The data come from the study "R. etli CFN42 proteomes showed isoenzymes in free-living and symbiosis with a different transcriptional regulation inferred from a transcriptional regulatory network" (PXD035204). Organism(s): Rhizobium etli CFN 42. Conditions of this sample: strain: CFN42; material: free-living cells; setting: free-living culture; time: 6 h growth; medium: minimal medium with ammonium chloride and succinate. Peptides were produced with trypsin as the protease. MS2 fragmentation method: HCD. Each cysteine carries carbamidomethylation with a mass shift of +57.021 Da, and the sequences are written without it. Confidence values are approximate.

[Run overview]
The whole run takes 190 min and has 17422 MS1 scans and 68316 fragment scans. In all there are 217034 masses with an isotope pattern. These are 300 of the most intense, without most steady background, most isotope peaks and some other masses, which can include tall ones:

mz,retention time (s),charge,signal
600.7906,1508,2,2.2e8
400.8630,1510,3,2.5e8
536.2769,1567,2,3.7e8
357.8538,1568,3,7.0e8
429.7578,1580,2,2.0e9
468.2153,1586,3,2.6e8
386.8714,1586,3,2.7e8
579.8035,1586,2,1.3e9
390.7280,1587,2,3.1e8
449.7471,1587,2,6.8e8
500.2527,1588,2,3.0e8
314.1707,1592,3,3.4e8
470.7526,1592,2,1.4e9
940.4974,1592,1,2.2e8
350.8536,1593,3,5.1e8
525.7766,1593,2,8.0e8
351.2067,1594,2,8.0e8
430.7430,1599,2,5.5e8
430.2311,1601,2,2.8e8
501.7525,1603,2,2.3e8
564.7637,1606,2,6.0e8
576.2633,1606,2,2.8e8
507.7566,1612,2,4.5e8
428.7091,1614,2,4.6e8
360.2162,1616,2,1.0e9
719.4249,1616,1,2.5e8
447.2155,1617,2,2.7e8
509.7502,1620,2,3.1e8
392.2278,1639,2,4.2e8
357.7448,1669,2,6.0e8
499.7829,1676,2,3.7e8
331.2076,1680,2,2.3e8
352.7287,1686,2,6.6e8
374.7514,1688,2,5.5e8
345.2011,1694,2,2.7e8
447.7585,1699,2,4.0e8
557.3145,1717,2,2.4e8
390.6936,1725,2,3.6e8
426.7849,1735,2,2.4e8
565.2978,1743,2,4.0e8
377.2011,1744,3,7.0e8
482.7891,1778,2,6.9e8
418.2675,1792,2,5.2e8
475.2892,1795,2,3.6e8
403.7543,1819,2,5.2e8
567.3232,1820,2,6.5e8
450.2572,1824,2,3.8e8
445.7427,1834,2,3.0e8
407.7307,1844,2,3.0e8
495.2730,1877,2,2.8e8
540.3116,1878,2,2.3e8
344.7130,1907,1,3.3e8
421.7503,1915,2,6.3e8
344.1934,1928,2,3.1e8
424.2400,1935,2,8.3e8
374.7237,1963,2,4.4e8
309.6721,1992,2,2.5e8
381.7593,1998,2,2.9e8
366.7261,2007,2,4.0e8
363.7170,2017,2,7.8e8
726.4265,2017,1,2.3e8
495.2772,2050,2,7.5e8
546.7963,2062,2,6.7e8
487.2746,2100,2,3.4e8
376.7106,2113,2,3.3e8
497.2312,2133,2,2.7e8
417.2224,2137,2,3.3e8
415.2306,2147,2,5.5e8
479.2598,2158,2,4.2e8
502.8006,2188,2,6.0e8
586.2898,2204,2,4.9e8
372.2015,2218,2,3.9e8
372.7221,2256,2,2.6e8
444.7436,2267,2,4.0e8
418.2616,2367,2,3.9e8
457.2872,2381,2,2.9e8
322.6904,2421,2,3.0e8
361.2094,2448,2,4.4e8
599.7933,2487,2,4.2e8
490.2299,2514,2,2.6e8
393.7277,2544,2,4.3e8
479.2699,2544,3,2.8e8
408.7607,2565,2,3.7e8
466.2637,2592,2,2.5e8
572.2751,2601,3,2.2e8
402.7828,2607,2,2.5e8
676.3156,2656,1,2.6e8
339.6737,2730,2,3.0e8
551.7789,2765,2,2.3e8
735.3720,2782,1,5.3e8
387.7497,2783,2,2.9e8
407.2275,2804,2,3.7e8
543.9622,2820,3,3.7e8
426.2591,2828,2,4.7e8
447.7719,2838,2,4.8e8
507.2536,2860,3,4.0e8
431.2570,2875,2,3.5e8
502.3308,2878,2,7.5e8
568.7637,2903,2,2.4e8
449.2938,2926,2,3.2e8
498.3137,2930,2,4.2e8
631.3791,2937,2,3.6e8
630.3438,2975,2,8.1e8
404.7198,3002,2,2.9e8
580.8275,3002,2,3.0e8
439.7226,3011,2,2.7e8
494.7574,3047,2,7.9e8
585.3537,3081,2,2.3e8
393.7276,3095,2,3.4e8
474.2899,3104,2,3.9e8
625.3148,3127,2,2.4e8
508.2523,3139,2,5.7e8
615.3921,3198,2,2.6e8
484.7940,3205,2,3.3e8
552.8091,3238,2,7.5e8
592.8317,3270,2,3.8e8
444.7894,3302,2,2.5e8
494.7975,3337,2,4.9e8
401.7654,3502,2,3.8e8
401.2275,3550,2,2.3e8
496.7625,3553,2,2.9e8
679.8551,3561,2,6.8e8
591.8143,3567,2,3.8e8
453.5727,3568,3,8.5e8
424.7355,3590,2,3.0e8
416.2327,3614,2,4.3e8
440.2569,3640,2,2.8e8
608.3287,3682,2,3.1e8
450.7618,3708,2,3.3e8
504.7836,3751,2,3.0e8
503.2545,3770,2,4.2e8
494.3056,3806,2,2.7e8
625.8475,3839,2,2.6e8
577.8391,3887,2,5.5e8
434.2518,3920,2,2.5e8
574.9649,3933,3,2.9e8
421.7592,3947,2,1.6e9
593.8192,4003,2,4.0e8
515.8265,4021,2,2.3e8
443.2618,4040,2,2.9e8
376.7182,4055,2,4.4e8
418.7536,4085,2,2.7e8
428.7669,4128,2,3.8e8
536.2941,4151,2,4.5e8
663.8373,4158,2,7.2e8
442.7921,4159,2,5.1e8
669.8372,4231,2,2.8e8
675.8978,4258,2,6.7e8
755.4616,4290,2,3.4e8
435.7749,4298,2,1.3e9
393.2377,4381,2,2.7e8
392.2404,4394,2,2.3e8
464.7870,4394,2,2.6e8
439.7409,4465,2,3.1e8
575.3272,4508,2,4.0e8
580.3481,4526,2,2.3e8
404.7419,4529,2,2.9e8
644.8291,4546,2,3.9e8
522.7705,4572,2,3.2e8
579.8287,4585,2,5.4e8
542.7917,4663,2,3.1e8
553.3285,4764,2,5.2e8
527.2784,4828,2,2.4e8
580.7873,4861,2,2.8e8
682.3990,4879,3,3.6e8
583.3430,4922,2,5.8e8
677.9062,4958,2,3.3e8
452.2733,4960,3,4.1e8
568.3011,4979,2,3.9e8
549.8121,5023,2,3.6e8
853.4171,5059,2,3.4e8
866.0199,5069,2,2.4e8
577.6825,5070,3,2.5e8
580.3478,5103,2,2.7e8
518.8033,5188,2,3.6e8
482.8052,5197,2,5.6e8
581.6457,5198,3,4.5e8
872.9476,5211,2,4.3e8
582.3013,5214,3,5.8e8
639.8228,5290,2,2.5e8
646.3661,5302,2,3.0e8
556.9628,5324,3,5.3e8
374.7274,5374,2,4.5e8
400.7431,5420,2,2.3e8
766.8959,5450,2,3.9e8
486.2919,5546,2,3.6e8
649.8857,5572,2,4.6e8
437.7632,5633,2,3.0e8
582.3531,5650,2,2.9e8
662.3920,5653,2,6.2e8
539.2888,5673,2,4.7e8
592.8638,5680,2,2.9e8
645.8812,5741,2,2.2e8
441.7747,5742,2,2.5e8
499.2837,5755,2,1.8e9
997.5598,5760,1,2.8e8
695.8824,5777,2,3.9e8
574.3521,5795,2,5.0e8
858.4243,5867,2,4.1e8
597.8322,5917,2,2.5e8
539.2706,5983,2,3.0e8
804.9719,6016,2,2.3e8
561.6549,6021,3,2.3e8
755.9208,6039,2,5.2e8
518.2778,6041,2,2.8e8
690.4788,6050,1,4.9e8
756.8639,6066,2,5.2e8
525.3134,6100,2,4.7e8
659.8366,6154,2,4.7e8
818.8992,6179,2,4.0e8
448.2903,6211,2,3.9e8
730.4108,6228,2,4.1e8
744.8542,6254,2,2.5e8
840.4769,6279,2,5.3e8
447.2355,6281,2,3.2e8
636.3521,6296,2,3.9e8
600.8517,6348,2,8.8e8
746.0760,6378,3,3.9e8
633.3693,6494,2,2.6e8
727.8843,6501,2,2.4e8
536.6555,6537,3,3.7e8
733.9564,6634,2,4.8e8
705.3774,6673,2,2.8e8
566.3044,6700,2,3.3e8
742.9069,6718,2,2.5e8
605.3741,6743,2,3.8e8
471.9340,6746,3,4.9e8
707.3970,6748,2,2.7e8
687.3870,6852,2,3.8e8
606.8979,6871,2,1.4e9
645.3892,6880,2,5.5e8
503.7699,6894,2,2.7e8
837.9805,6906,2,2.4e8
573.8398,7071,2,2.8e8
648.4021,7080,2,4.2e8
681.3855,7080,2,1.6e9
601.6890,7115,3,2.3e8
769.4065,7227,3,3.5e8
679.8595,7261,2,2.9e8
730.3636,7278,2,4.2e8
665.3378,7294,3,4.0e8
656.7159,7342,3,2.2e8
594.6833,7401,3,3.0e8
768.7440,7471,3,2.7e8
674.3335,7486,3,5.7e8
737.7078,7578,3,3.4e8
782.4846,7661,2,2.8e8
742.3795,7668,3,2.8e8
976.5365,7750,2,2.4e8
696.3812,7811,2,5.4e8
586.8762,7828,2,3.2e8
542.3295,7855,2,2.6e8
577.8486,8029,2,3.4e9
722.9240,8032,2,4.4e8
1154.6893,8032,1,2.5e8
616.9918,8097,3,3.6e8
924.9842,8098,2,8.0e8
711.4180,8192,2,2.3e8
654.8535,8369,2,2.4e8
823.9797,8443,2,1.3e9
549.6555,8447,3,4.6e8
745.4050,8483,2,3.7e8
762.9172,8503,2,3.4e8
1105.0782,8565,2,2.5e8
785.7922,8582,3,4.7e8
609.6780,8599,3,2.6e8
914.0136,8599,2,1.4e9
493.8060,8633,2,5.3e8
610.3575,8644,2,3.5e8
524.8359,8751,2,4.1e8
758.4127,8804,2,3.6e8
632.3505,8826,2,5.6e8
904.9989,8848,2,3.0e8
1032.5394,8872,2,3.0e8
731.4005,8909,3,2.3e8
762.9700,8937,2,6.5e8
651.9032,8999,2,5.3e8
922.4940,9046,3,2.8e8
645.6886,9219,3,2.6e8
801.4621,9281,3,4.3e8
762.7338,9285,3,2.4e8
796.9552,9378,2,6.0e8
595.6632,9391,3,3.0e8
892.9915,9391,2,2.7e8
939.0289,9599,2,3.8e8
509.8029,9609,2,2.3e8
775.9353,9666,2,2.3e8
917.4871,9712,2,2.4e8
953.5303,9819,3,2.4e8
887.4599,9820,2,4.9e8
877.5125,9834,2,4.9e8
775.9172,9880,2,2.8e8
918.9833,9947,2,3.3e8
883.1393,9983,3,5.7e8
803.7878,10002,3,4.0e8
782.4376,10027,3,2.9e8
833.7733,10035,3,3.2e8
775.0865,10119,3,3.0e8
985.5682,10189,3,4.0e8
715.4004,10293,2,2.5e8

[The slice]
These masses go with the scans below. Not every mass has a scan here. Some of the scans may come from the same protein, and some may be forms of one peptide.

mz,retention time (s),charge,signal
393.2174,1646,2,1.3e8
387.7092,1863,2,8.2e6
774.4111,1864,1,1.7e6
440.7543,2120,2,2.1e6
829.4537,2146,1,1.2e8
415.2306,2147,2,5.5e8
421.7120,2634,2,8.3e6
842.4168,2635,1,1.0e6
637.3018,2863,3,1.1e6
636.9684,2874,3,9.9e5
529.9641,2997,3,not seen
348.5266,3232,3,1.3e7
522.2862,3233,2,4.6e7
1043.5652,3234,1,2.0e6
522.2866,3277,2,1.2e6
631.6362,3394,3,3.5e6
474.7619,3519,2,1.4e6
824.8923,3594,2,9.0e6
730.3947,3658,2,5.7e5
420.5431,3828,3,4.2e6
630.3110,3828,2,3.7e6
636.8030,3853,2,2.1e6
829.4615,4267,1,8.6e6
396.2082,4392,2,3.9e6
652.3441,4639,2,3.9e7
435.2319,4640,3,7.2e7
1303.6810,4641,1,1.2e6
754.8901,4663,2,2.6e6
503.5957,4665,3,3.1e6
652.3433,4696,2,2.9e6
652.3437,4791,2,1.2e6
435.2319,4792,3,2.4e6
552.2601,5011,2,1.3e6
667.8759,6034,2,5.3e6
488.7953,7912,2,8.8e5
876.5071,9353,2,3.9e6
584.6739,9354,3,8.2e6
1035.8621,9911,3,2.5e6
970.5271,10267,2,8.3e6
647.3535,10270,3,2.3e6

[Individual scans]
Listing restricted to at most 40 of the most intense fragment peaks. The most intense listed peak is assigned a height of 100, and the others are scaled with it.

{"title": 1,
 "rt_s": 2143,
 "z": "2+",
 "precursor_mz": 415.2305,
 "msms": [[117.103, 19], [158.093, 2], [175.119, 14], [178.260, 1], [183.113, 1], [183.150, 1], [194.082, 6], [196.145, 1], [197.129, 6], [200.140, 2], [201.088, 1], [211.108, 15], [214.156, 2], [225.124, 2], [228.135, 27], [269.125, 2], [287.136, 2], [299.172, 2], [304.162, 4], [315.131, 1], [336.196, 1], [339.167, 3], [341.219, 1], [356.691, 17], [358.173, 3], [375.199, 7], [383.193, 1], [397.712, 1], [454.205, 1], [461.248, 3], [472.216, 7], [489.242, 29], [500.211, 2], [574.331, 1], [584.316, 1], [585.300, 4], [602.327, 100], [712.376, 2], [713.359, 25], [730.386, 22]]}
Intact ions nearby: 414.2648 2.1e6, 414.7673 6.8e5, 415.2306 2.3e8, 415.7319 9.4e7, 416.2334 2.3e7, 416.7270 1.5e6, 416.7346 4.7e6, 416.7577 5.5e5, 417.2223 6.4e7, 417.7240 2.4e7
Peak assignments: 175.12 = y1, 304.16 = y2, 375.20 = y3, 489.24 = y4, 602.33 = y5, 730.39 = y6, 228.14 = b2, 341.22 = b3, 158.09 = y1-17, 287.14 = y2-17, 358.17 = y3-17, 472.22 = y4-17, 584.32 = y5-18, 585.30 = y5-17, 712.38 = y6-18, 713.36 = y6-17, 356.69 = y6-18^2+, 211.11 = b2-17, 200.14 = a2, 201.09 = internal-AE, 299.17 = internal-LNA, 315.13 = internal-NAE
Possible peptides:
- VQLNAER [99%]
From: Small ribosomal subunit protein bS16 (rpsP, Q2K382)

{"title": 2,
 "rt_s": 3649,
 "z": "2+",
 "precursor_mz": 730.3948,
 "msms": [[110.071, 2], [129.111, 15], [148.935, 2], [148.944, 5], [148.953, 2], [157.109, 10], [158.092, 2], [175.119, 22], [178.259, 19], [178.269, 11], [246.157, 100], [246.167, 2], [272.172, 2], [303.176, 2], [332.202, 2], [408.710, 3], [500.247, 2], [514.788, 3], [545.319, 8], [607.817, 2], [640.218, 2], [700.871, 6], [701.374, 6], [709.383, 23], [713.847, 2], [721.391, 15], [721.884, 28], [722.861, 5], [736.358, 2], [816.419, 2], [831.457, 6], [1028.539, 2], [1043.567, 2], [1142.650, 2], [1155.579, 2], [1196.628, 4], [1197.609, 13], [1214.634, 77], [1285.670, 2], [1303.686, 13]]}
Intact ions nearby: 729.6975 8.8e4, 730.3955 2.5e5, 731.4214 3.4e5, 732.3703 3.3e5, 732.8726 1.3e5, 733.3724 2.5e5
Peak assignments: 175.12 = y1, 246.16 = y2, 1043.57 = y9, 1303.69 = y11, 816.42 = b6, 408.71 = b6^2+, 514.79 = b8^2+, 1214.63 = b10, 607.82 = b10^2+, 1285.67 = b11, 157.11 = y1-18, 158.09 = y1-17, 1196.63 = b10-18, 1197.61 = b10-17, 721.39 = precursor-18^2+, 721.88 = precursor-17^2+, 110.07 = imm H
Possible peptides:
- RPYYHVVLADAR [99%]
From: Small ribosomal subunit protein bS16 (rpsP, Q2K382)

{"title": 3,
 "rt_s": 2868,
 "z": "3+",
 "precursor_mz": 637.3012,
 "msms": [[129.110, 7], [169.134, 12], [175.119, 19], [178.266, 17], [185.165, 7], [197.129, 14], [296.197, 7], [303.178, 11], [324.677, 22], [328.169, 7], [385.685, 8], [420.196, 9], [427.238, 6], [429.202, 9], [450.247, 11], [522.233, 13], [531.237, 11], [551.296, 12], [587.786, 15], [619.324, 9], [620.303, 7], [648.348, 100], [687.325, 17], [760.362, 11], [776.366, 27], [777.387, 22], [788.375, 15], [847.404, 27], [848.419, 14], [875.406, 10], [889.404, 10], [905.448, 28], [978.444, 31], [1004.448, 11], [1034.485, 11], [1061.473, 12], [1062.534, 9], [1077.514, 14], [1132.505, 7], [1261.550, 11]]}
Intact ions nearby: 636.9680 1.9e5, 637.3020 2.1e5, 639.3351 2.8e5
Peak assignments: 175.12 = y1, 303.18 = y3, 450.25 = y4, 551.30 = y5, 648.35 = y6, 324.68 = y6^2+, 777.39 = y7, 848.42 = y8, 905.45 = y9, 1034.49 = y10, 687.33 = b6, 788.38 = b7, 875.41 = b8, 1004.45 = b9, 1061.47 = b10, 531.24 = b10^2+, 1132.51 = b11, 1261.55 = b12, 760.36 = y7-17, 385.69 = b7-18^2+, 429.20 = b8-18^2+, 522.23 = b10-18^2+
Possible peptides:
- RPM(+15.99)ASQTSEGAEPTFAGR as its M+1 isotope [99%]
From: Probable methyltransferase transcriptional regulator protein, ArsR family (RHE_CH02872, Q2K696)

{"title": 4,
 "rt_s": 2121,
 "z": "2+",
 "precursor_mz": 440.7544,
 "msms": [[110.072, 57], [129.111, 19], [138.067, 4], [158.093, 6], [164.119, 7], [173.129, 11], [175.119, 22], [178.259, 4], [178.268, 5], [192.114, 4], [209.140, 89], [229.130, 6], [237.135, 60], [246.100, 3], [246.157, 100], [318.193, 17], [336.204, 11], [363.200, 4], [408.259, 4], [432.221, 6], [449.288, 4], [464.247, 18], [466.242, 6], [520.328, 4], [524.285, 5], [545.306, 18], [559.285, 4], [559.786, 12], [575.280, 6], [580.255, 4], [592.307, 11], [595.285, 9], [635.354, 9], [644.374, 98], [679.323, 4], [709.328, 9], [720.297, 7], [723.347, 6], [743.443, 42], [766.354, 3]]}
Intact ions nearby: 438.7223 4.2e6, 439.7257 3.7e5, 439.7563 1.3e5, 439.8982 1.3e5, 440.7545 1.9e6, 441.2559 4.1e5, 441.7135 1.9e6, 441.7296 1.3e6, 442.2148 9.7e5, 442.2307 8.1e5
Against scan 2, this peptide measures about 579.28 Da lighter. Recurring here: that scan's y1 and y2. Shifted by that mass: that scan's b6 to 237.14 (b2 here), b10 to 635.35 (b6 here).
Peak assignments: 175.12 = y1, 246.16 = y2, 432.22 = y4, 545.31 = y5, 644.37 = y6, 743.44 = y7, 237.14 = b2, 336.20 = b3, 449.29 = b4, 520.33 = b5, 635.35 = b6, 158.09 = y1-17, 229.13 = y2-17, 318.19 = b3-18, 209.14 = a2, 110.07 = imm H
Possible peptides:
- HVVLADAR [99%]
From: Small ribosomal subunit protein bS16 (rpsP, Q2K382)

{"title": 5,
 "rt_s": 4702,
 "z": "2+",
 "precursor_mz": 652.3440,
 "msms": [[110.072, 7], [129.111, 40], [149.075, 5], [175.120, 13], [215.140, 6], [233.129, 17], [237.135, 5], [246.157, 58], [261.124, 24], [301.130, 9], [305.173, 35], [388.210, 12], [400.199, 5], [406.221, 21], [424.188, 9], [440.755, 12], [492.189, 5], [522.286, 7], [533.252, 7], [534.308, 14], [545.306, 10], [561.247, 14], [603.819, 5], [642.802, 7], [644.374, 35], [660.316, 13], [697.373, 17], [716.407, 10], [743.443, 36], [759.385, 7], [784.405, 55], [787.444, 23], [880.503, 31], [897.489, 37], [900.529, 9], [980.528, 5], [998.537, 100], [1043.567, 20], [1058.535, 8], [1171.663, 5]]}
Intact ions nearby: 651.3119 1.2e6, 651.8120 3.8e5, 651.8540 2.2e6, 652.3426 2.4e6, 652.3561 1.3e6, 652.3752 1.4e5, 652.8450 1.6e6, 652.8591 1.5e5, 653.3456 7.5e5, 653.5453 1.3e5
Relative to scan 2, the neutral mass is about 156.10 Da lighter. Recurring here: that scan's y1, y2 and y9. Moved by the same mass: scan 2's b6 to 660.32 (b5 here), b10 to 1058.54 (b9 here).
Peak assignments: 175.12 = y1, 246.16 = y2, 545.31 = y5, 644.37 = y6, 743.44 = y7, 880.50 = y8, 440.76 = y8^2+, 1043.57 = y9, 522.29 = y9^2+, 603.82 = y10^2+, 261.12 = b2, 424.19 = b3, 561.25 = b4, 660.32 = b5, 759.39 = b6, 1058.54 = b9, 233.13 = a2, 533.25 = a4, 237.14 = internal-HV, 301.13 = internal-YH, 400.20 = internal-YHV, 110.07 = imm H
Possible peptides:
- PYYHVVLADAR [99%]
From: Small ribosomal subunit protein bS16 (rpsP, Q2K382)

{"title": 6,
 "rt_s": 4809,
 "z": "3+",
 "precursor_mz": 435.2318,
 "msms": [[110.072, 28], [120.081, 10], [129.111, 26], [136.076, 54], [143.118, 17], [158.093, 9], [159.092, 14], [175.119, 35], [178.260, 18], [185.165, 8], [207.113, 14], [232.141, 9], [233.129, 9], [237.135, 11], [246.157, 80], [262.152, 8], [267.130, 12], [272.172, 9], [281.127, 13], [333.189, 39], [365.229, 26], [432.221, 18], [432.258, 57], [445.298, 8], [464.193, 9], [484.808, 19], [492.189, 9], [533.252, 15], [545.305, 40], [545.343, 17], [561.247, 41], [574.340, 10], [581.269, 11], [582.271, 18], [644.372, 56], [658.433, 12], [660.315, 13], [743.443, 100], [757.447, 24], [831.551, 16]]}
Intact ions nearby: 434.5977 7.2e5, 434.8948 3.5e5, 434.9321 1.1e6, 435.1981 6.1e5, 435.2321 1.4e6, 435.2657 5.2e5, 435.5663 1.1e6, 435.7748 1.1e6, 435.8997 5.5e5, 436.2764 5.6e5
Same neutral mass as scan 5, in a different charge state, but 2 min later. Shared peaks include scan 5's b4, b5, y1, y2, y5, y6 and y7.
Peak assignments: 175.12 = y1, 246.16 = y2, 432.22 = y4, 545.31 = y5, 644.37 = y6, 743.44 = y7, 561.25 = b4, 281.13 = b4^2+, 660.32 = b5, 158.09 = y1-17, 233.13 = a2, 533.25 = a4, 237.14 = internal-HV, 464.19 = internal-YYH, 110.07 = imm H, 136.08 = imm Y
Possible peptides:
- PYYHVVLADAR [99%]
From: Small ribosomal subunit protein bS16 (rpsP, Q2K382)

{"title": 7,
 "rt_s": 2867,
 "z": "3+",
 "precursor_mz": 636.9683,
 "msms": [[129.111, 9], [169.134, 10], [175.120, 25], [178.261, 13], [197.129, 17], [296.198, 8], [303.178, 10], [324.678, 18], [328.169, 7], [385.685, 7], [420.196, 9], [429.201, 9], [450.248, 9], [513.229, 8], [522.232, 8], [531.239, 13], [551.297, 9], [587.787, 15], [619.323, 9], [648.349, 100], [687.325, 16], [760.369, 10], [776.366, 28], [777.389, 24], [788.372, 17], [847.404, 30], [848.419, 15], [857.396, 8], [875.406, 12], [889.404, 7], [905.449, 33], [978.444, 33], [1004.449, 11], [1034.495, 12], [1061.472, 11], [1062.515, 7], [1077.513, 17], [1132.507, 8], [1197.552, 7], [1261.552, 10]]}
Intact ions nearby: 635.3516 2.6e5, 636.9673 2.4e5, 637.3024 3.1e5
Peak assignments: 175.12 = y1, 303.18 = y3, 450.25 = y4, 551.30 = y5, 648.35 = y6, 324.68 = y6^2+, 777.39 = y7, 905.45 = y9, 1034.50 = y10, 687.33 = b6, 788.37 = b7, 875.41 = b8, 1004.45 = b9, 1061.47 = b10, 531.24 = b10^2+, 1132.51 = b11, 1261.55 = b12, 760.37 = y7-17, 385.69 = b7-18^2+, 857.40 = b8-18, 429.20 = b8-18^2+, 522.23 = b10-18^2+, 1197.55 = b12-64
Possible peptides:
- RPM(+15.99)ASQTSEGAEPTFAGR [99%]
From: Probable methyltransferase transcriptional regulator protein, ArsR family (RHE_CH02872, Q2K696)

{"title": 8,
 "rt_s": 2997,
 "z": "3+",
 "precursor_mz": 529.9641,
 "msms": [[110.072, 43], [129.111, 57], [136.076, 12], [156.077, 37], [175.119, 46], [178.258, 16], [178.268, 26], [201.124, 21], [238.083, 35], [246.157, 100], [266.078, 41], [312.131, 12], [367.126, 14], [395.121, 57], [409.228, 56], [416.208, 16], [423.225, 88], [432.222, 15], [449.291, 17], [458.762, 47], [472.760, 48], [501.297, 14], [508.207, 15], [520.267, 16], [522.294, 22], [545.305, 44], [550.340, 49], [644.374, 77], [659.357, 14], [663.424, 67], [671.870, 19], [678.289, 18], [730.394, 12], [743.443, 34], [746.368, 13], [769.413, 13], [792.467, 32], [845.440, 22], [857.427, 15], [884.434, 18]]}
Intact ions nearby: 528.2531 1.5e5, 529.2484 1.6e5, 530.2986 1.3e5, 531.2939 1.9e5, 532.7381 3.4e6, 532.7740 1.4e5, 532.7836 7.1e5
Against scan 2, the neutral mass is about 128.10 Da heavier. The peaks in common include that scan's y1 and y2. Moved by the same mass, divided by the ion's charge: scan 2's b6^2+ to 472.76 (b7^2+ here), b10^2+ to 671.87 (b11^2+ here).
Peak assignments: 175.12 = y1, 246.16 = y2, 432.22 = y4, 545.31 = y5, 644.37 = y6, 743.44 = y7, 730.39 = y12^2+, 845.44 = b6, 423.23 = b6^2+, 472.76 = b7^2+, 522.29 = b8^2+, 671.87 = b11^2+, 449.29 = internal-HVVL, 110.07 = imm H, 136.08 = imm Y
Possible peptides:
- KRPYYHVVLADAR [99%]
From: Small ribosomal subunit protein bS16 (rpsP, Q2K382)

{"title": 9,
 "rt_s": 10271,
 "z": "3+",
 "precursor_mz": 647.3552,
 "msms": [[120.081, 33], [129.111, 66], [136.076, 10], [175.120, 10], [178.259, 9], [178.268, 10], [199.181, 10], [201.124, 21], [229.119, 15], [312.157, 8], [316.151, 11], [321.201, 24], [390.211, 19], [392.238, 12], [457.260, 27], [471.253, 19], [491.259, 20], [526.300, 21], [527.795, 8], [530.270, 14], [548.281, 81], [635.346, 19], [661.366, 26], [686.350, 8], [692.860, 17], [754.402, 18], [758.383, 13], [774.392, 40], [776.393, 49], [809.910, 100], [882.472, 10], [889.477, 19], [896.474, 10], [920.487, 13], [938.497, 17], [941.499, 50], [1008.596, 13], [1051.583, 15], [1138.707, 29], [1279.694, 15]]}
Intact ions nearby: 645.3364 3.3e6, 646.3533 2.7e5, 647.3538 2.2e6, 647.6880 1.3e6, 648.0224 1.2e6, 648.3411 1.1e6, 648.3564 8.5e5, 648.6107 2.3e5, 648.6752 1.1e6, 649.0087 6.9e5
Peak assignments: 175.12 = y1, 390.21 = y4, 491.26 = y5, 548.28 = y6, 661.37 = y7, 776.39 = y8, 889.48 = y9, 526.30 = b5, 938.50 = b9, 1051.58 = b10, 1279.69 = b12, 530.27 = y6-18, 758.38 = y8-18, 920.49 = b9-18, 199.18 = a2, 316.15 = internal-IDS
Possible peptides:
- LLGNQPIDSLLDLGTGTGR [99%]
From: Probable methyltransferase transcriptional regulator protein, ArsR family (RHE_CH02872, Q2K696)

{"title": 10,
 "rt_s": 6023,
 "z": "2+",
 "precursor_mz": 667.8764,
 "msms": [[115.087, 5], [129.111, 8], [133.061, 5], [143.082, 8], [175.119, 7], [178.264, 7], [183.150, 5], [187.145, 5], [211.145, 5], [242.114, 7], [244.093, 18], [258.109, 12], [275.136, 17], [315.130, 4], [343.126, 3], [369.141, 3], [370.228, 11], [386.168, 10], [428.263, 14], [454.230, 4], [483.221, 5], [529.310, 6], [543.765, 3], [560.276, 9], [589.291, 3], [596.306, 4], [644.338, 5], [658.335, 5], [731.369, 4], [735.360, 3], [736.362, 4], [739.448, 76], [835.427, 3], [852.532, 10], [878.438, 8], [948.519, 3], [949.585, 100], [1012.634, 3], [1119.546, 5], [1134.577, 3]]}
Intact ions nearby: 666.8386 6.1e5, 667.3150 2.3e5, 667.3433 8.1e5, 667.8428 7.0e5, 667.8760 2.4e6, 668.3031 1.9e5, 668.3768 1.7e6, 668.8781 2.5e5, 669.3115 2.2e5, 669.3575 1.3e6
Peak assignments: 175.12 = y1, 428.26 = y4, 529.31 = y5, 739.45 = y7, 370.23 = y7^2+, 852.53 = y8, 949.59 = y9, 143.08 = b2, 258.11 = b3, 386.17 = b4, 483.22 = b5, 596.31 = b6, 369.14 = b4-17, 115.09 = a2, 183.15 = internal-PL-28, 211.15 = internal-PL, 244.09 = internal-DQ, 315.13 = internal-ADQ, 454.23 = internal-DQPL
Possible peptides:
- AADQPLPLTPGVR [99%]
From: Amino acid ABC transporter, substrate-binding protein (RHE_CH02269, Q2K7Y7)

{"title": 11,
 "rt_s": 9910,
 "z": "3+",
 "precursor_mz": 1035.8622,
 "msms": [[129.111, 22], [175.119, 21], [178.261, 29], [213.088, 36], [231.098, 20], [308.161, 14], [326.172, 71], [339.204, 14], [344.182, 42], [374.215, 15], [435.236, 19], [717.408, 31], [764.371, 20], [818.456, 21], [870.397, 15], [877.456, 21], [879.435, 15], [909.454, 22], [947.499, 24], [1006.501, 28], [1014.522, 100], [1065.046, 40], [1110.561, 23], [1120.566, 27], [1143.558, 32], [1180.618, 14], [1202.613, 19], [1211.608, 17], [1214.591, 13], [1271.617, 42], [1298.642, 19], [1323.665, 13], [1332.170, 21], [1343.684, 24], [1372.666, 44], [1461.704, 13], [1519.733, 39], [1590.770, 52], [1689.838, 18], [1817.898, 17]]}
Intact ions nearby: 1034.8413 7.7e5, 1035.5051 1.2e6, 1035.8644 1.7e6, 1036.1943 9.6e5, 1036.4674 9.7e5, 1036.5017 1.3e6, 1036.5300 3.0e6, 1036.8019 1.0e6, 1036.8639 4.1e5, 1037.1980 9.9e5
Peak assignments: 175.12 = y1, 435.24 = y3, 764.37 = y6, 877.46 = y7, 1006.50 = y8, 1143.56 = y9, 1214.59 = y10, 1271.62 = y11, 1372.67 = y12, 1519.73 = y13, 1590.77 = y14, 1689.84 = y15, 1817.90 = y17, 909.45 = y17^2+, 1014.52 = y19^2+, 1065.05 = y20^2+, 1202.61 = y22^2+, 1332.17 = y25^2+, 231.10 = b2, 344.18 = b3, 1120.57 = y21-17^2+, 1323.67 = y25-17^2+, 213.09 = b2-18, 326.17 = b3-18, 339.20 = internal-PIGA
Possible peptides:
- ETLVGTTFQTPIGAVAFTGAHELSQNPYR [99%]
From: Amino acid ABC transporter, substrate-binding protein (RHE_CH02269, Q2K7Y7)

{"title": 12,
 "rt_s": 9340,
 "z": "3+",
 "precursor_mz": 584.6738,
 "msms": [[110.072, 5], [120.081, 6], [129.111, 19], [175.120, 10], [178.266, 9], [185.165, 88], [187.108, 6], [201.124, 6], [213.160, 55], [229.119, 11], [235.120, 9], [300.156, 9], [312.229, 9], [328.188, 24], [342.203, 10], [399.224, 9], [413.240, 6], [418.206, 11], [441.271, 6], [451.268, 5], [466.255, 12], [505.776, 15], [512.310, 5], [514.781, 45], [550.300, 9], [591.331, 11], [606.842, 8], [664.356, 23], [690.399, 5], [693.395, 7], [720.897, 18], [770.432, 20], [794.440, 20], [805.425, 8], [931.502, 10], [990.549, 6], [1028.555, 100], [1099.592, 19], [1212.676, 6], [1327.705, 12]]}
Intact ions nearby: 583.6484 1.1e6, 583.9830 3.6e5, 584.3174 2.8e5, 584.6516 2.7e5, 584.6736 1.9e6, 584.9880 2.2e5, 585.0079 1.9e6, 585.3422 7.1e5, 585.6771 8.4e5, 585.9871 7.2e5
Peak assignments: 175.12 = y1, 451.27 = y3, 693.40 = y5, 794.44 = y6, 931.50 = y7, 466.26 = y7^2+, 1028.56 = y8, 514.78 = y8^2+, 1099.59 = y9, 550.30 = y9^2+, 1212.68 = y10, 606.84 = y10^2+, 1327.71 = y11, 664.36 = y11^2+, 720.90 = y12^2+, 770.43 = y13^2+, 213.16 = b2, 312.23 = b3, 505.78 = y8-18^2+, 185.17 = a2, 201.12 = internal-ID-28, 229.12 = internal-ID, 235.12 = internal-PH, 300.16 = internal-DLA, 328.19 = internal-VID, 342.20 = internal-IDL, 413.24 = internal-IDLA, 441.27 = internal-VIDL, 110.07 = imm H
Possible peptides:
- LVVIDLAPHTLEYLR [99%]
From: Probable methyltransferase transcriptional regulator protein, ArsR family (RHE_CH02872, Q2K696)

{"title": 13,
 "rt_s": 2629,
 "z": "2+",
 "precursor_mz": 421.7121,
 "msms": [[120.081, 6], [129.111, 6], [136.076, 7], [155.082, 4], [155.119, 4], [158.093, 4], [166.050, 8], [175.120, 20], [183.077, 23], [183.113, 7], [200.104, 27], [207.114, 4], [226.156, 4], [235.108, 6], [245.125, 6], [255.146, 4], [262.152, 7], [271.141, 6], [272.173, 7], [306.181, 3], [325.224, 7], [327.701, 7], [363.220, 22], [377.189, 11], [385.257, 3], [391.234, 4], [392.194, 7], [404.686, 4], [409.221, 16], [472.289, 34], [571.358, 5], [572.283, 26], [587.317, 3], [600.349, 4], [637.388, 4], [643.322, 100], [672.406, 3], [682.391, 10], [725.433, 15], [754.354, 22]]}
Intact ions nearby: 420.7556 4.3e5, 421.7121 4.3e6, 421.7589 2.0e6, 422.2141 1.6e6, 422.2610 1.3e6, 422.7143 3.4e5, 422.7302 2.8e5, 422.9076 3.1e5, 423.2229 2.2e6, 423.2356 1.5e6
Peak assignments: 175.12 = y1, 262.15 = y2, 409.22 = y3, 572.28 = y4, 643.32 = y5, 200.10 = b2, 271.14 = b3, 158.09 = y1-17, 245.13 = y2-17, 392.19 = y3-17, 754.35 = y6-17, 377.19 = y6-18^2+, 183.08 = b2-17, 207.11 = internal-AY-28, 235.11 = internal-AY, 120.08 = imm F, 136.08 = imm Y
Possible peptides:
- AQAYFSR [99%]
From: Probable methyltransferase transcriptional regulator protein, ArsR family (RHE_CH02872, Q2K696)

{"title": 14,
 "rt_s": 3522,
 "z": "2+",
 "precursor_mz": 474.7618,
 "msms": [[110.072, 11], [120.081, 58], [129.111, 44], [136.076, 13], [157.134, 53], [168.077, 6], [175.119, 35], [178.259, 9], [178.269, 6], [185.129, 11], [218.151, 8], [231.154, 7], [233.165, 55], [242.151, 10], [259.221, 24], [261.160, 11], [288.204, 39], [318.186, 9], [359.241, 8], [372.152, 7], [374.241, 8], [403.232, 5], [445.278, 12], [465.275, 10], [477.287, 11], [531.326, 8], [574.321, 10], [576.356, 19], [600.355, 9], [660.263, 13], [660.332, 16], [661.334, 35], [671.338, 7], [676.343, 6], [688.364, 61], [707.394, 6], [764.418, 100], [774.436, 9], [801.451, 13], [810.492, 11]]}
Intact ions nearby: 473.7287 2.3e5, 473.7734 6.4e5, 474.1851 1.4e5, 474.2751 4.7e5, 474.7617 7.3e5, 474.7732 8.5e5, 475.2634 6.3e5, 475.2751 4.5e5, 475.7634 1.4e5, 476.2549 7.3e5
Peak assignments: 218.15 = y2, 374.24 = y4, 445.28 = y5, 574.32 = y6, 688.36 = y7, 801.45 = y8, 261.16 = b2, 671.34 = y7-17, 233.17 = a2, 372.15 = internal-NEAG, 120.08 = imm F
Possible peptides:
- FLNEAGVAK [99%]
From: Small ribosomal subunit protein bS16 (rpsP, Q2K382)

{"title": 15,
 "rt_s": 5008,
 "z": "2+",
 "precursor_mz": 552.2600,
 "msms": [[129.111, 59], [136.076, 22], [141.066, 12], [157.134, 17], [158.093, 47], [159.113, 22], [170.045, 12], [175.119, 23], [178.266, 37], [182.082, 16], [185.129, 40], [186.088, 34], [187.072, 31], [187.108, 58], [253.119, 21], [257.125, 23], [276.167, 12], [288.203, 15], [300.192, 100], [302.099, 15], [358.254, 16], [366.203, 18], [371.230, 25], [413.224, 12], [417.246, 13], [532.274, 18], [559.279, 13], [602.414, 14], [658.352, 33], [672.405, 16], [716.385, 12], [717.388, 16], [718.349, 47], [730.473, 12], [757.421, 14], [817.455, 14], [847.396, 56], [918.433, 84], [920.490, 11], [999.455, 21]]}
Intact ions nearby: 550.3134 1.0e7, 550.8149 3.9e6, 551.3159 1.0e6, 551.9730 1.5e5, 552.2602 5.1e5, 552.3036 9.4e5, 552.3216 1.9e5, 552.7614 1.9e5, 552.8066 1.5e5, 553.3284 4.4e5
Peak assignments: 175.12 = y1, 288.20 = y2, 417.25 = y3, 532.27 = y4, 718.35 = y5, 847.40 = y6, 918.43 = y7, 186.09 = b2, 257.13 = b3, 158.09 = a2
Possible peptides:
- NAAEWDELR [99%]
From: Probable methyltransferase transcriptional regulator protein, ArsR family (RHE_CH02872, Q2K696)

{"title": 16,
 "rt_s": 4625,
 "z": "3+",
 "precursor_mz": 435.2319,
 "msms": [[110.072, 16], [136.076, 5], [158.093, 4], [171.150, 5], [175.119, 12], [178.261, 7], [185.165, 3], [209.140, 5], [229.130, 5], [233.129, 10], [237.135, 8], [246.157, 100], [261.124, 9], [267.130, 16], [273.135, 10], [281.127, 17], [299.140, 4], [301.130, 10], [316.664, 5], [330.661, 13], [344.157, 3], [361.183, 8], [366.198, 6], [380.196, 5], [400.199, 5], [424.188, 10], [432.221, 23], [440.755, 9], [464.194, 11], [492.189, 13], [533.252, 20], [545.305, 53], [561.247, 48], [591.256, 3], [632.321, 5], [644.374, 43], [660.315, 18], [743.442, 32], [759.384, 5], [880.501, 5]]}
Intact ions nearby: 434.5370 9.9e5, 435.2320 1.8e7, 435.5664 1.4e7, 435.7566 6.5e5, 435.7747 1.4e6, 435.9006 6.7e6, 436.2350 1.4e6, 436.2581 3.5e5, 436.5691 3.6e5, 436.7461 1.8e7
The same precursor as scan 6, but 3 min earlier. Recurring here: that scan's b4^2+, b5, y1, y2, y4, y5, y6 and y7.
Peak assignments: 175.12 = y1, 246.16 = y2, 361.18 = y3, 432.22 = y4, 545.31 = y5, 644.37 = y6, 743.44 = y7, 880.50 = y8, 440.76 = y8^2+, 261.12 = b2, 424.19 = b3, 561.25 = b4, 281.13 = b4^2+, 660.32 = b5, 330.66 = b5^2+, 759.38 = b6, 380.20 = b6^2+, 158.09 = y1-17, 229.13 = y2-17, 344.16 = y3-17, 233.13 = a2, 533.25 = a4, 632.32 = a5, 209.14 = internal-HV-28, 237.14 = internal-HV, 273.14 = internal-YH-28, 301.13 = internal-YH, 400.20 = internal-YHV, 464.19 = internal-YYH, 110.07 = imm H, 136.08 = imm Y
Possible peptides:
- PYYHVVLADAR [99%]
From: Small ribosomal subunit protein bS16 (rpsP, Q2K382)

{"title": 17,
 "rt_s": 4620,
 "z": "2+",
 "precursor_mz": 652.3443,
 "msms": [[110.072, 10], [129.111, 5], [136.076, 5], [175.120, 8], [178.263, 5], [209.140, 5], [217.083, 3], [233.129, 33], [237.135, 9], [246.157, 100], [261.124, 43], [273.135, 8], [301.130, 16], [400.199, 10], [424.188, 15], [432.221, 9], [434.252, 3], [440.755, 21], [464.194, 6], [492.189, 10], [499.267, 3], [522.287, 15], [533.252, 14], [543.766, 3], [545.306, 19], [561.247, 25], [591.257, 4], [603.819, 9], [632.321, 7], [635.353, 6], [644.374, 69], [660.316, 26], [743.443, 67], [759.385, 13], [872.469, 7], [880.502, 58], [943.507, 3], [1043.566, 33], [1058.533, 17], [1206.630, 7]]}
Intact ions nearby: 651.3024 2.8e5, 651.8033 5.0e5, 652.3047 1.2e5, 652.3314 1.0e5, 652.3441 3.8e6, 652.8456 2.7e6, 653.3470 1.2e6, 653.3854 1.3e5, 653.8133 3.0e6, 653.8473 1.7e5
Same neutral mass as scan 16, in a different charge state and at about the same time. Shared peaks include scan 16's y1, y2, y4, y5, y6, y7, y8 and y8^2+.
Peak assignments: 175.12 = y1, 246.16 = y2, 432.22 = y4, 545.31 = y5, 644.37 = y6, 743.44 = y7, 880.50 = y8, 440.76 = y8^2+, 1043.57 = y9, 522.29 = y9^2+, 1206.63 = y10, 603.82 = y10^2+, 261.12 = b2, 424.19 = b3, 561.25 = b4, 660.32 = b5, 759.39 = b6, 872.47 = b7, 943.51 = b8, 1058.53 = b9, 233.13 = a2, 533.25 = a4, 632.32 = a5, 209.14 = internal-HV-28, 237.14 = internal-HV, 273.14 = internal-YH-28, 301.13 = internal-YH, 400.20 = internal-YHV, 464.19 = internal-YYH, 499.27 = internal-YHVV, 110.07 = imm H, 136.08 = imm Y
Possible peptides:
- PYYHVVLADAR [99%]
From: Small ribosomal subunit protein bS16 (rpsP, Q2K382)

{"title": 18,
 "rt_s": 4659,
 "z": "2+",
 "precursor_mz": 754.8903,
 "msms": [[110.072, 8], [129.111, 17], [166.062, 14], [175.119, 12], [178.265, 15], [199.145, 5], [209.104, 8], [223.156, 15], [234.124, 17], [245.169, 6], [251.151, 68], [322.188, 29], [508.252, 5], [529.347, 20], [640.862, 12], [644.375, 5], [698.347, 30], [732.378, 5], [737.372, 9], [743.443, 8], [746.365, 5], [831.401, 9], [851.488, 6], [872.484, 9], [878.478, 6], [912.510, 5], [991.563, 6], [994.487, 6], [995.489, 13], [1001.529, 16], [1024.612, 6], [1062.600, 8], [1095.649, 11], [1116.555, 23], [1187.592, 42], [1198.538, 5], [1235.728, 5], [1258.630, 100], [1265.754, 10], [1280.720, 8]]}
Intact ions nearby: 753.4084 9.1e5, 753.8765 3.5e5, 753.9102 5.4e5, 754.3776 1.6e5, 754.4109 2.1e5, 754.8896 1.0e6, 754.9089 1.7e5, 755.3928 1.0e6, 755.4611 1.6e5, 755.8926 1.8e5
Peak assignments: 175.12 = y1, 529.35 = y5, 644.38 = y6, 743.44 = y7, 872.48 = y8, 1001.53 = y9, 1116.56 = y10, 1187.59 = y11, 1258.63 = y12, 698.35 = y13^2+, 251.15 = b2, 322.19 = b3, 508.25 = b5, 223.16 = a2, 209.10 = internal-HA, 110.07 = imm H
Possible peptides:
- LHAADEEVDAAVIR [99%]
From: Probable methyltransferase transcriptional regulator protein, ArsR family (RHE_CH02872, Q2K696)

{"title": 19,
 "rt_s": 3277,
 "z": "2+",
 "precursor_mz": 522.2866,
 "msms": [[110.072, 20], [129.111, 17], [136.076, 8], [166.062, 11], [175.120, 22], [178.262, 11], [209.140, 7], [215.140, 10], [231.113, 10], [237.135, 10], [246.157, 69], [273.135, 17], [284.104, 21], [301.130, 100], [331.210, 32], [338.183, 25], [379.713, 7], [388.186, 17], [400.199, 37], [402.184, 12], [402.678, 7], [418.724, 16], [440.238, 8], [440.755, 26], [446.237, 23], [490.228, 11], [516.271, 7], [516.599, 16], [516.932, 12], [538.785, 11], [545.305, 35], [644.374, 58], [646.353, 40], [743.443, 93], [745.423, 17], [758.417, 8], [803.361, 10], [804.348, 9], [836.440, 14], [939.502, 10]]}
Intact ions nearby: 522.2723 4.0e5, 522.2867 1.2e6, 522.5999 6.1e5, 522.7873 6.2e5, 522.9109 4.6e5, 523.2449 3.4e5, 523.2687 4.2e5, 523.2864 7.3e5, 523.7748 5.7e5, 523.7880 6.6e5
Relative to scan 4, this peptide measures about 163.06 Da heavier. Shared peaks include that scan's y1, y2, y5, y6 and y7. Shifted by that mass: that scan's b2 to 400.20 (b3 here).
Peak assignments: 175.12 = y1, 246.16 = y2, 545.31 = y5, 644.37 = y6, 743.44 = y7, 440.76 = y8^2+, 301.13 = b2, 400.20 = b3, 273.14 = a2, 209.14 = internal-HV-28, 237.14 = internal-HV, 110.07 = imm H, 136.08 = imm Y
Possible peptides:
- YHVVLADAR [99%]
From: Small ribosomal subunit protein bS16 (rpsP, Q2K382)

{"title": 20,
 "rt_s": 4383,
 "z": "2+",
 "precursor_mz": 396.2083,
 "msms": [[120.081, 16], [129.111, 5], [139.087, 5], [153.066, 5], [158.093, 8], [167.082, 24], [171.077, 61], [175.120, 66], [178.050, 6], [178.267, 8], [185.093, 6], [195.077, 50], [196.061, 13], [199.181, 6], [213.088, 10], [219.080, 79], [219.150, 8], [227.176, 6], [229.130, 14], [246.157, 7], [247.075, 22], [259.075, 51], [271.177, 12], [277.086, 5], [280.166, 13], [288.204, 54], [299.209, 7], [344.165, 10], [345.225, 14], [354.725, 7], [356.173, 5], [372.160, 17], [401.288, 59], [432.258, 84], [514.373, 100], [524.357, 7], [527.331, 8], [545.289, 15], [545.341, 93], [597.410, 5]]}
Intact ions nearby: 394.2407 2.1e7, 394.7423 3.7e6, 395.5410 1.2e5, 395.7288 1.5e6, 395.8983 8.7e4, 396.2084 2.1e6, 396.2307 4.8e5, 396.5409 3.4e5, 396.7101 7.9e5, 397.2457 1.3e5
Peak assignments: 175.12 = y1, 246.16 = y2, 345.23 = y3, 432.26 = y4, 545.34 = y5, 247.08 = b2, 158.09 = y1-17, 229.13 = y2-17, 527.33 = y5-18, 219.08 = a2
Possible peptides:
- DMLSVAR [99%]
From: Probable methyltransferase transcriptional regulator protein, ArsR family (RHE_CH02872, Q2K696)

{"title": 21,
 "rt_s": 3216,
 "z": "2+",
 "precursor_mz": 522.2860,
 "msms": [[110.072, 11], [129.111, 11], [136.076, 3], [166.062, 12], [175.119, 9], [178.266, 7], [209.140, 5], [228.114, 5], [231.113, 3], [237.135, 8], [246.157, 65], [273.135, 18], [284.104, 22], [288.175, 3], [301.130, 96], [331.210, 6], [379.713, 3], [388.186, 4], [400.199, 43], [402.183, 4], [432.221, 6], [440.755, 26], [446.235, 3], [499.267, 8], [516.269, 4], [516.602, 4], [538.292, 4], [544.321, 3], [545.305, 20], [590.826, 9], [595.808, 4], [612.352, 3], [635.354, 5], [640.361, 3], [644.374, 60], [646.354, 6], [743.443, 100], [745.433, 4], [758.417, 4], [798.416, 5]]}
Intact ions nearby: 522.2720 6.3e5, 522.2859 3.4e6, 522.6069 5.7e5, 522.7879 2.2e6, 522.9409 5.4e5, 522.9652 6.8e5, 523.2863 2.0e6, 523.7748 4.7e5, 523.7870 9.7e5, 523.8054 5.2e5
The same precursor as scan 19. The peaks in common include scan 19's b2, b3, y1, y2, y5, y6, y7 and y8^2+.
Peak assignments: 175.12 = y1, 246.16 = y2, 432.22 = y4, 545.31 = y5, 644.37 = y6, 743.44 = y7, 440.76 = y8^2+, 301.13 = b2, 400.20 = b3, 499.27 = b4, 612.35 = b5, 798.42 = b7, 273.14 = a2, 209.14 = internal-HV-28, 237.14 = internal-HV, 110.07 = imm H, 136.08 = imm Y
Possible peptides:
- YHVVLADAR [99%]
From: Small ribosomal subunit protein bS16 (rpsP, Q2K382)

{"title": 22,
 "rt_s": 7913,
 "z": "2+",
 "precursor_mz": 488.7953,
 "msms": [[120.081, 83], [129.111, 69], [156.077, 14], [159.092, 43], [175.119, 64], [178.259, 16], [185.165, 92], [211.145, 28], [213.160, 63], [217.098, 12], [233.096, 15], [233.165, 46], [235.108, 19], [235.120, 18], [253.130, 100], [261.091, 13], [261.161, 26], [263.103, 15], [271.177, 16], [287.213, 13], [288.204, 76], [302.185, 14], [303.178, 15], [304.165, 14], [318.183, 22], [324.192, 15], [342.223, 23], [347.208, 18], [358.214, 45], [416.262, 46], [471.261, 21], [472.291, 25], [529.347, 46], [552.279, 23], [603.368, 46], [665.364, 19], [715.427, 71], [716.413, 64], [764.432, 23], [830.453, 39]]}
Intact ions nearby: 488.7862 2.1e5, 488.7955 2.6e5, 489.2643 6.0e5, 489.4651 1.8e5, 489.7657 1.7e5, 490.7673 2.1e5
Against scan 12, this peptide measures about 775.42 Da lighter. Shared peaks include that scan's b2. Shifted by that mass: that scan's y7 to 156.08 (y1 here), y8 to 253.13 (y2 here), y11 to 552.28 (y5 here).
Peak assignments: 156.08 = y1, 253.13 = y2, 552.28 = y5, 665.36 = y6, 764.43 = y7, 213.16 = b2, 235.12 = y2-18, 185.17 = a2
Possible peptides:
- LVVIDLAPH [99%]
From: Probable methyltransferase transcriptional regulator protein, ArsR family (RHE_CH02872, Q2K696)

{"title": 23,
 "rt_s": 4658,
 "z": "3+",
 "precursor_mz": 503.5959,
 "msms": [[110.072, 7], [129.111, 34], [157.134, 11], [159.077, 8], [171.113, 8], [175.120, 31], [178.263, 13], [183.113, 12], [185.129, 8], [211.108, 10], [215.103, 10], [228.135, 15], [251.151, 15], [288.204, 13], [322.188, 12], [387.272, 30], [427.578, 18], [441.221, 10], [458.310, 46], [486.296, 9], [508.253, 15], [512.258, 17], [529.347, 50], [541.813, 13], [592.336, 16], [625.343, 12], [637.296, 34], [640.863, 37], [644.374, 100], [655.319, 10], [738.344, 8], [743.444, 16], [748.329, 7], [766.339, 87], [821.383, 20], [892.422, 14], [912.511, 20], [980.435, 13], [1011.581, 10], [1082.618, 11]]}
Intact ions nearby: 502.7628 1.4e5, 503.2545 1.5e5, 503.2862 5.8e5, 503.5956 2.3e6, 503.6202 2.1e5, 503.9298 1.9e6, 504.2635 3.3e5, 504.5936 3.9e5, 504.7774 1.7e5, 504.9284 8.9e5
The same neutral mass as scan 18, at another charge and at about the same time. The peaks in common include scan 18's b2, b3, b5, y1, y5, y6 and y7.
Peak assignments: 175.12 = y1, 288.20 = y2, 387.27 = y3, 458.31 = y4, 529.35 = y5, 644.37 = y6, 743.44 = y7, 251.15 = b2, 322.19 = b3, 508.25 = b5, 637.30 = b6, 766.34 = b7, 980.44 = b9, 748.33 = b7-18, 738.34 = a7, 171.11 = internal-AV, 215.10 = internal-VD, 110.07 = imm H
Possible peptides:
- LHAADEEVDAAVIR [99%]
From: Probable methyltransferase transcriptional regulator protein, ArsR family (RHE_CH02872, Q2K696)

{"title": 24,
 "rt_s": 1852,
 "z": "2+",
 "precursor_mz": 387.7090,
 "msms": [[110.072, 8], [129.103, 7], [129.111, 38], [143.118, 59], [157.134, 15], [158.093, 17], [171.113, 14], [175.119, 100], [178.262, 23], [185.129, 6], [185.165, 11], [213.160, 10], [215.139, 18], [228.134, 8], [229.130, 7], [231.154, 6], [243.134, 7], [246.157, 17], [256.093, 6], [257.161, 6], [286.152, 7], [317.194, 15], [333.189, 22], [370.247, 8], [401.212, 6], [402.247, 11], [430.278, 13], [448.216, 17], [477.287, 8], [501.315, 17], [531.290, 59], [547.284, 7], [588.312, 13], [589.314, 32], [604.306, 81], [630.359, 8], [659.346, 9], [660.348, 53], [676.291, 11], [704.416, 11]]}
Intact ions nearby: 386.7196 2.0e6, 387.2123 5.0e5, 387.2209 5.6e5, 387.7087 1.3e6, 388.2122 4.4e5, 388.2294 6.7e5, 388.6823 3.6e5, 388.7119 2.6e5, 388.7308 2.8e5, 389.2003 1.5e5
Peak assignments: 175.12 = y1, 333.19 = y3, 448.22 = y4, 547.28 = y5, 604.31 = y6, 171.11 = b2, 228.13 = b3, 158.09 = y1-17, 143.12 = a2
Possible peptides:
- AVGVDASR [85%]
- other [15%]
From: Probable methyltransferase transcriptional regulator protein, ArsR family (RHE_CH02872, Q2K696)

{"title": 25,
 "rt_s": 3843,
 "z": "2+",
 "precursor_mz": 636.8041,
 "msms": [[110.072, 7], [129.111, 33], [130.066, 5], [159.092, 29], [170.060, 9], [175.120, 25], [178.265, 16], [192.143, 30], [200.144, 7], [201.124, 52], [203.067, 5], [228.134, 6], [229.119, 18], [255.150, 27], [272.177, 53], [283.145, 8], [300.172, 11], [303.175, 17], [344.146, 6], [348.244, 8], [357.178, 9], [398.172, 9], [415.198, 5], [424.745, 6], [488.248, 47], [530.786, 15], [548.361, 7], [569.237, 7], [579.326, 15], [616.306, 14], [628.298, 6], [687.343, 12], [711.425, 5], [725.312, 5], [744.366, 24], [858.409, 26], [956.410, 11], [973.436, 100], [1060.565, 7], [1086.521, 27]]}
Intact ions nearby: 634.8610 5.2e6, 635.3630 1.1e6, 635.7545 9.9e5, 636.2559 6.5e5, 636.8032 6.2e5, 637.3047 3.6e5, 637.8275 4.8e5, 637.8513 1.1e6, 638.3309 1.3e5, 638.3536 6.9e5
Peak assignments: 175.12 = y1, 488.25 = y4, 616.31 = y5, 687.34 = y6, 744.37 = y7, 858.41 = y8, 973.44 = y9, 1086.52 = y10, 300.17 = b2, 415.20 = b3, 956.41 = y9-17, 569.24 = b5-17, 272.18 = a2, 201.12 = internal-LD-28, 229.12 = internal-LD, 159.09 = imm W
Possible peptides:
- WLDNGAQPTDR [99%]
From: Small ribosomal subunit protein bS16 (rpsP, Q2K382)

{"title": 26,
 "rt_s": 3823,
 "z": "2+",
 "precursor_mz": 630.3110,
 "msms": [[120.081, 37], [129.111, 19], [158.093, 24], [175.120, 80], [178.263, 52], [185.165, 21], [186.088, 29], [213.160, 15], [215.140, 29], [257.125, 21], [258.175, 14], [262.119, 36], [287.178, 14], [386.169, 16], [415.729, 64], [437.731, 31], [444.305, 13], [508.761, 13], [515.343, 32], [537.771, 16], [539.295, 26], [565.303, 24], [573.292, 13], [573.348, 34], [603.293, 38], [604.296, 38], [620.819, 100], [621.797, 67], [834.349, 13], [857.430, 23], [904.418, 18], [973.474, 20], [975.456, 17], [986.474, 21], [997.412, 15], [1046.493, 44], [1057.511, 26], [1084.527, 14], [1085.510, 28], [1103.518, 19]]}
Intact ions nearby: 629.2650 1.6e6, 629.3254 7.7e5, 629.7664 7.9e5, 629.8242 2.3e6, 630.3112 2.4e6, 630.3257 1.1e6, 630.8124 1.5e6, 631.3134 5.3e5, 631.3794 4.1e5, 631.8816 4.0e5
Relative to scan 15, the neutral mass is about 156.10 Da heavier. The peaks in common include that scan's b2, b3 and y1. Shifted by that mass: that scan's y2 to 444.31 (y3 here), y3 to 573.35 (y4 here).
Peak assignments: 175.12 = y1, 444.31 = y3, 573.35 = y4, 437.73 = y6^2+, 537.77 = y8^2+, 573.29 = y9^2+, 186.09 = b2, 257.13 = b3, 386.17 = b4, 1085.51 = b9, 857.43 = y6-17, 986.47 = y7-17, 1057.51 = y8-17, 158.09 = a2, 621.80 = precursor-17^2+
Possible peptides:
- NAAEWDELRR [99%]
From: Probable methyltransferase transcriptional regulator protein, ArsR family (RHE_CH02872, Q2K696)

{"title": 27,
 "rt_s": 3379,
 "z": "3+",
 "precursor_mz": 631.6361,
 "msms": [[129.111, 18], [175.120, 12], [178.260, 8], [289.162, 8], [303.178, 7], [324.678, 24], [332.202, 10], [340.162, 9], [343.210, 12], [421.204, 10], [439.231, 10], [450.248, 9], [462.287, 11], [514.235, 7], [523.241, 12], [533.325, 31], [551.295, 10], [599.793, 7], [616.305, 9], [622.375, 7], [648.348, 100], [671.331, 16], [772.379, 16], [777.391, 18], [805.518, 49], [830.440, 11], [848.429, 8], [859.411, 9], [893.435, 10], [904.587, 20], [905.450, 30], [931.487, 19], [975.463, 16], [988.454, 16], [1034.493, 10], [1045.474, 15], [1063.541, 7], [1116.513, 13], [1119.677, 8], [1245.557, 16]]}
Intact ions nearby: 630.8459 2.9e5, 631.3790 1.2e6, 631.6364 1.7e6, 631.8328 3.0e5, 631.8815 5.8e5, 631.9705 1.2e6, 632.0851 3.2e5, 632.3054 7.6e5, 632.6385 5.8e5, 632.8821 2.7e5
Compared with scan 7, this peptide measures about 16.00 Da lighter. The peaks in common include that scan's y3, y4, y5, y6, y6^2+, y7, y9 and y10. Moved by the same mass: that scan's b6 to 671.33, b7 to 772.38, b8 to 859.41, b9 to 988.45, b10 to 1045.47.
Peak assignments: 175.12 = y1, 303.18 = y3, 450.25 = y4, 551.30 = y5, 648.35 = y6, 324.68 = y6^2+, 777.39 = y7, 848.43 = y8, 905.45 = y9, 1034.49 = y10, 671.33 = b6, 772.38 = b7, 859.41 = b8, 988.45 = b9, 1045.47 = b10, 523.24 = b10^2+, 1116.51 = b11, 1245.56 = b12, 421.20 = b8-18^2+, 514.24 = b10-18^2+
Possible peptides:
- RPMASQTSEGAEPTFAGR [99%]
From: Probable methyltransferase transcriptional regulator protein, ArsR family (RHE_CH02872, Q2K696)

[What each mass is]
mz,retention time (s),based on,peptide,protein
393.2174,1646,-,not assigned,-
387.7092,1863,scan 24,AVGVDASR,"Probable methyltransferase transcriptional regulator protein, ArsR family (Q2K696)"
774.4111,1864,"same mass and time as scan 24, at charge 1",AVGVDASR,"Probable methyltransferase transcriptional regulator protein, ArsR family (Q2K696)"
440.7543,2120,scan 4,HVVLADAR,rpsP
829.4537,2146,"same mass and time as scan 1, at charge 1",VQLNAER,rpsP
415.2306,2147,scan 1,VQLNAER,rpsP
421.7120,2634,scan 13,AQAYFSR,"Probable methyltransferase transcriptional regulator protein, ArsR family (Q2K696)"
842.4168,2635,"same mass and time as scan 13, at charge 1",AQAYFSR,"Probable methyltransferase transcriptional regulator protein, ArsR family (Q2K696)"
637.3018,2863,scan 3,RPM(+15.99)ASQTSEGAEPTFAGR as its M+1 isotope,"Probable methyltransferase transcriptional regulator protein, ArsR family (Q2K696)"
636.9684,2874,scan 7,RPM(+15.99)ASQTSEGAEPTFAGR,"Probable methyltransferase transcriptional regulator protein, ArsR family (Q2K696)"
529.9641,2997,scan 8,KRPYYHVVLADAR,rpsP
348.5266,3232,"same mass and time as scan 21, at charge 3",YHVVLADAR,rpsP
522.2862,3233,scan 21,YHVVLADAR,rpsP
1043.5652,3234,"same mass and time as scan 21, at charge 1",YHVVLADAR,rpsP
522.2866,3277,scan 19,YHVVLADAR,rpsP
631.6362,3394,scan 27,RPMASQTSEGAEPTFAGR,"Probable methyltransferase transcriptional regulator protein, ArsR family (Q2K696)"
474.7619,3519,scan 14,FLNEAGVAK,rpsP
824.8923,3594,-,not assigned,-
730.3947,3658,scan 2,RPYYHVVLADAR,rpsP
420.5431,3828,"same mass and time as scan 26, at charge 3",NAAEWDELRR,"Probable methyltransferase transcriptional regulator protein, ArsR family (Q2K696)"
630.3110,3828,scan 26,NAAEWDELRR,"Probable methyltransferase transcriptional regulator protein, ArsR family (Q2K696)"
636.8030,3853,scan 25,WLDNGAQPTDR,rpsP
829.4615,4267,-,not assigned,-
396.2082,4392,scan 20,DMLSVAR,"Probable methyltransferase transcriptional regulator protein, ArsR family (Q2K696)"
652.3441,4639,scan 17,PYYHVVLADAR,rpsP
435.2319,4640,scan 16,PYYHVVLADAR,rpsP
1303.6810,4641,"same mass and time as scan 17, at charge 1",PYYHVVLADAR,rpsP
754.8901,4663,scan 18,LHAADEEVDAAVIR,"Probable methyltransferase transcriptional regulator protein, ArsR family (Q2K696)"
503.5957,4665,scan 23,LHAADEEVDAAVIR,"Probable methyltransferase transcriptional regulator protein, ArsR family (Q2K696)"
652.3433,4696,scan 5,PYYHVVLADAR,rpsP
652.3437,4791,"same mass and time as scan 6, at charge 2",PYYHVVLADAR,rpsP
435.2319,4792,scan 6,PYYHVVLADAR,rpsP
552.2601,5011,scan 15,NAAEWDELR,"Probable methyltransferase transcriptional regulator protein, ArsR family (Q2K696)"
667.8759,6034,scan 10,AADQPLPLTPGVR,"Amino acid ABC transporter, substrate-binding protein (Q2K7Y7)"
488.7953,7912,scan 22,LVVIDLAPH,"Probable methyltransferase transcriptional regulator protein, ArsR family (Q2K696)"
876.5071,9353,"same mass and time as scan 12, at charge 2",LVVIDLAPHTLEYLR,"Probable methyltransferase transcriptional regulator protein, ArsR family (Q2K696)"
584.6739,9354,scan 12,LVVIDLAPHTLEYLR,"Probable methyltransferase transcriptional regulator protein, ArsR family (Q2K696)"
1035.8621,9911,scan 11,ETLVGTTFQTPIGAVAFTGAHELSQNPYR,"Amino acid ABC transporter, substrate-binding protein (Q2K7Y7)"
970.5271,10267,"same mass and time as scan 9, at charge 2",LLGNQPIDSLLDLGTGTGR,"Probable methyltransferase transcriptional regulator protein, ArsR family (Q2K696)"
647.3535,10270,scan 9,LLGNQPIDSLLDLGTGTGR,"Probable methyltransferase transcriptional regulator protein, ArsR family (Q2K696)"

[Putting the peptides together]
- Scans 1, 2, 4, 5, 6, 8, 14, 16, 17, 19, 21 and 25: 8 peptides of Small ribosomal subunit protein bS16 (rpsP, Q2K382). These scans cover residues 14-26, 52-58, 62-72 and 76-84 of its 122 residues.
- Scans 3, 7, 9, 12, 13, 15, 18, 20, 22, 23, 24, 26 and 27: 10 peptides of Probable methyltransferase transcriptional regulator protein, ArsR family (RHE_CH02872, Q2K696). These scans cover residues 121-170, 182-196, 256-270 and 324-341 of its 342 residues.
- Scans 10 and 11: 2 peptides of Amino acid ABC transporter, substrate-binding protein (RHE_CH02269, Q2K7Y7). These scans cover residues 246-258 and 315-343 of its 360 residues.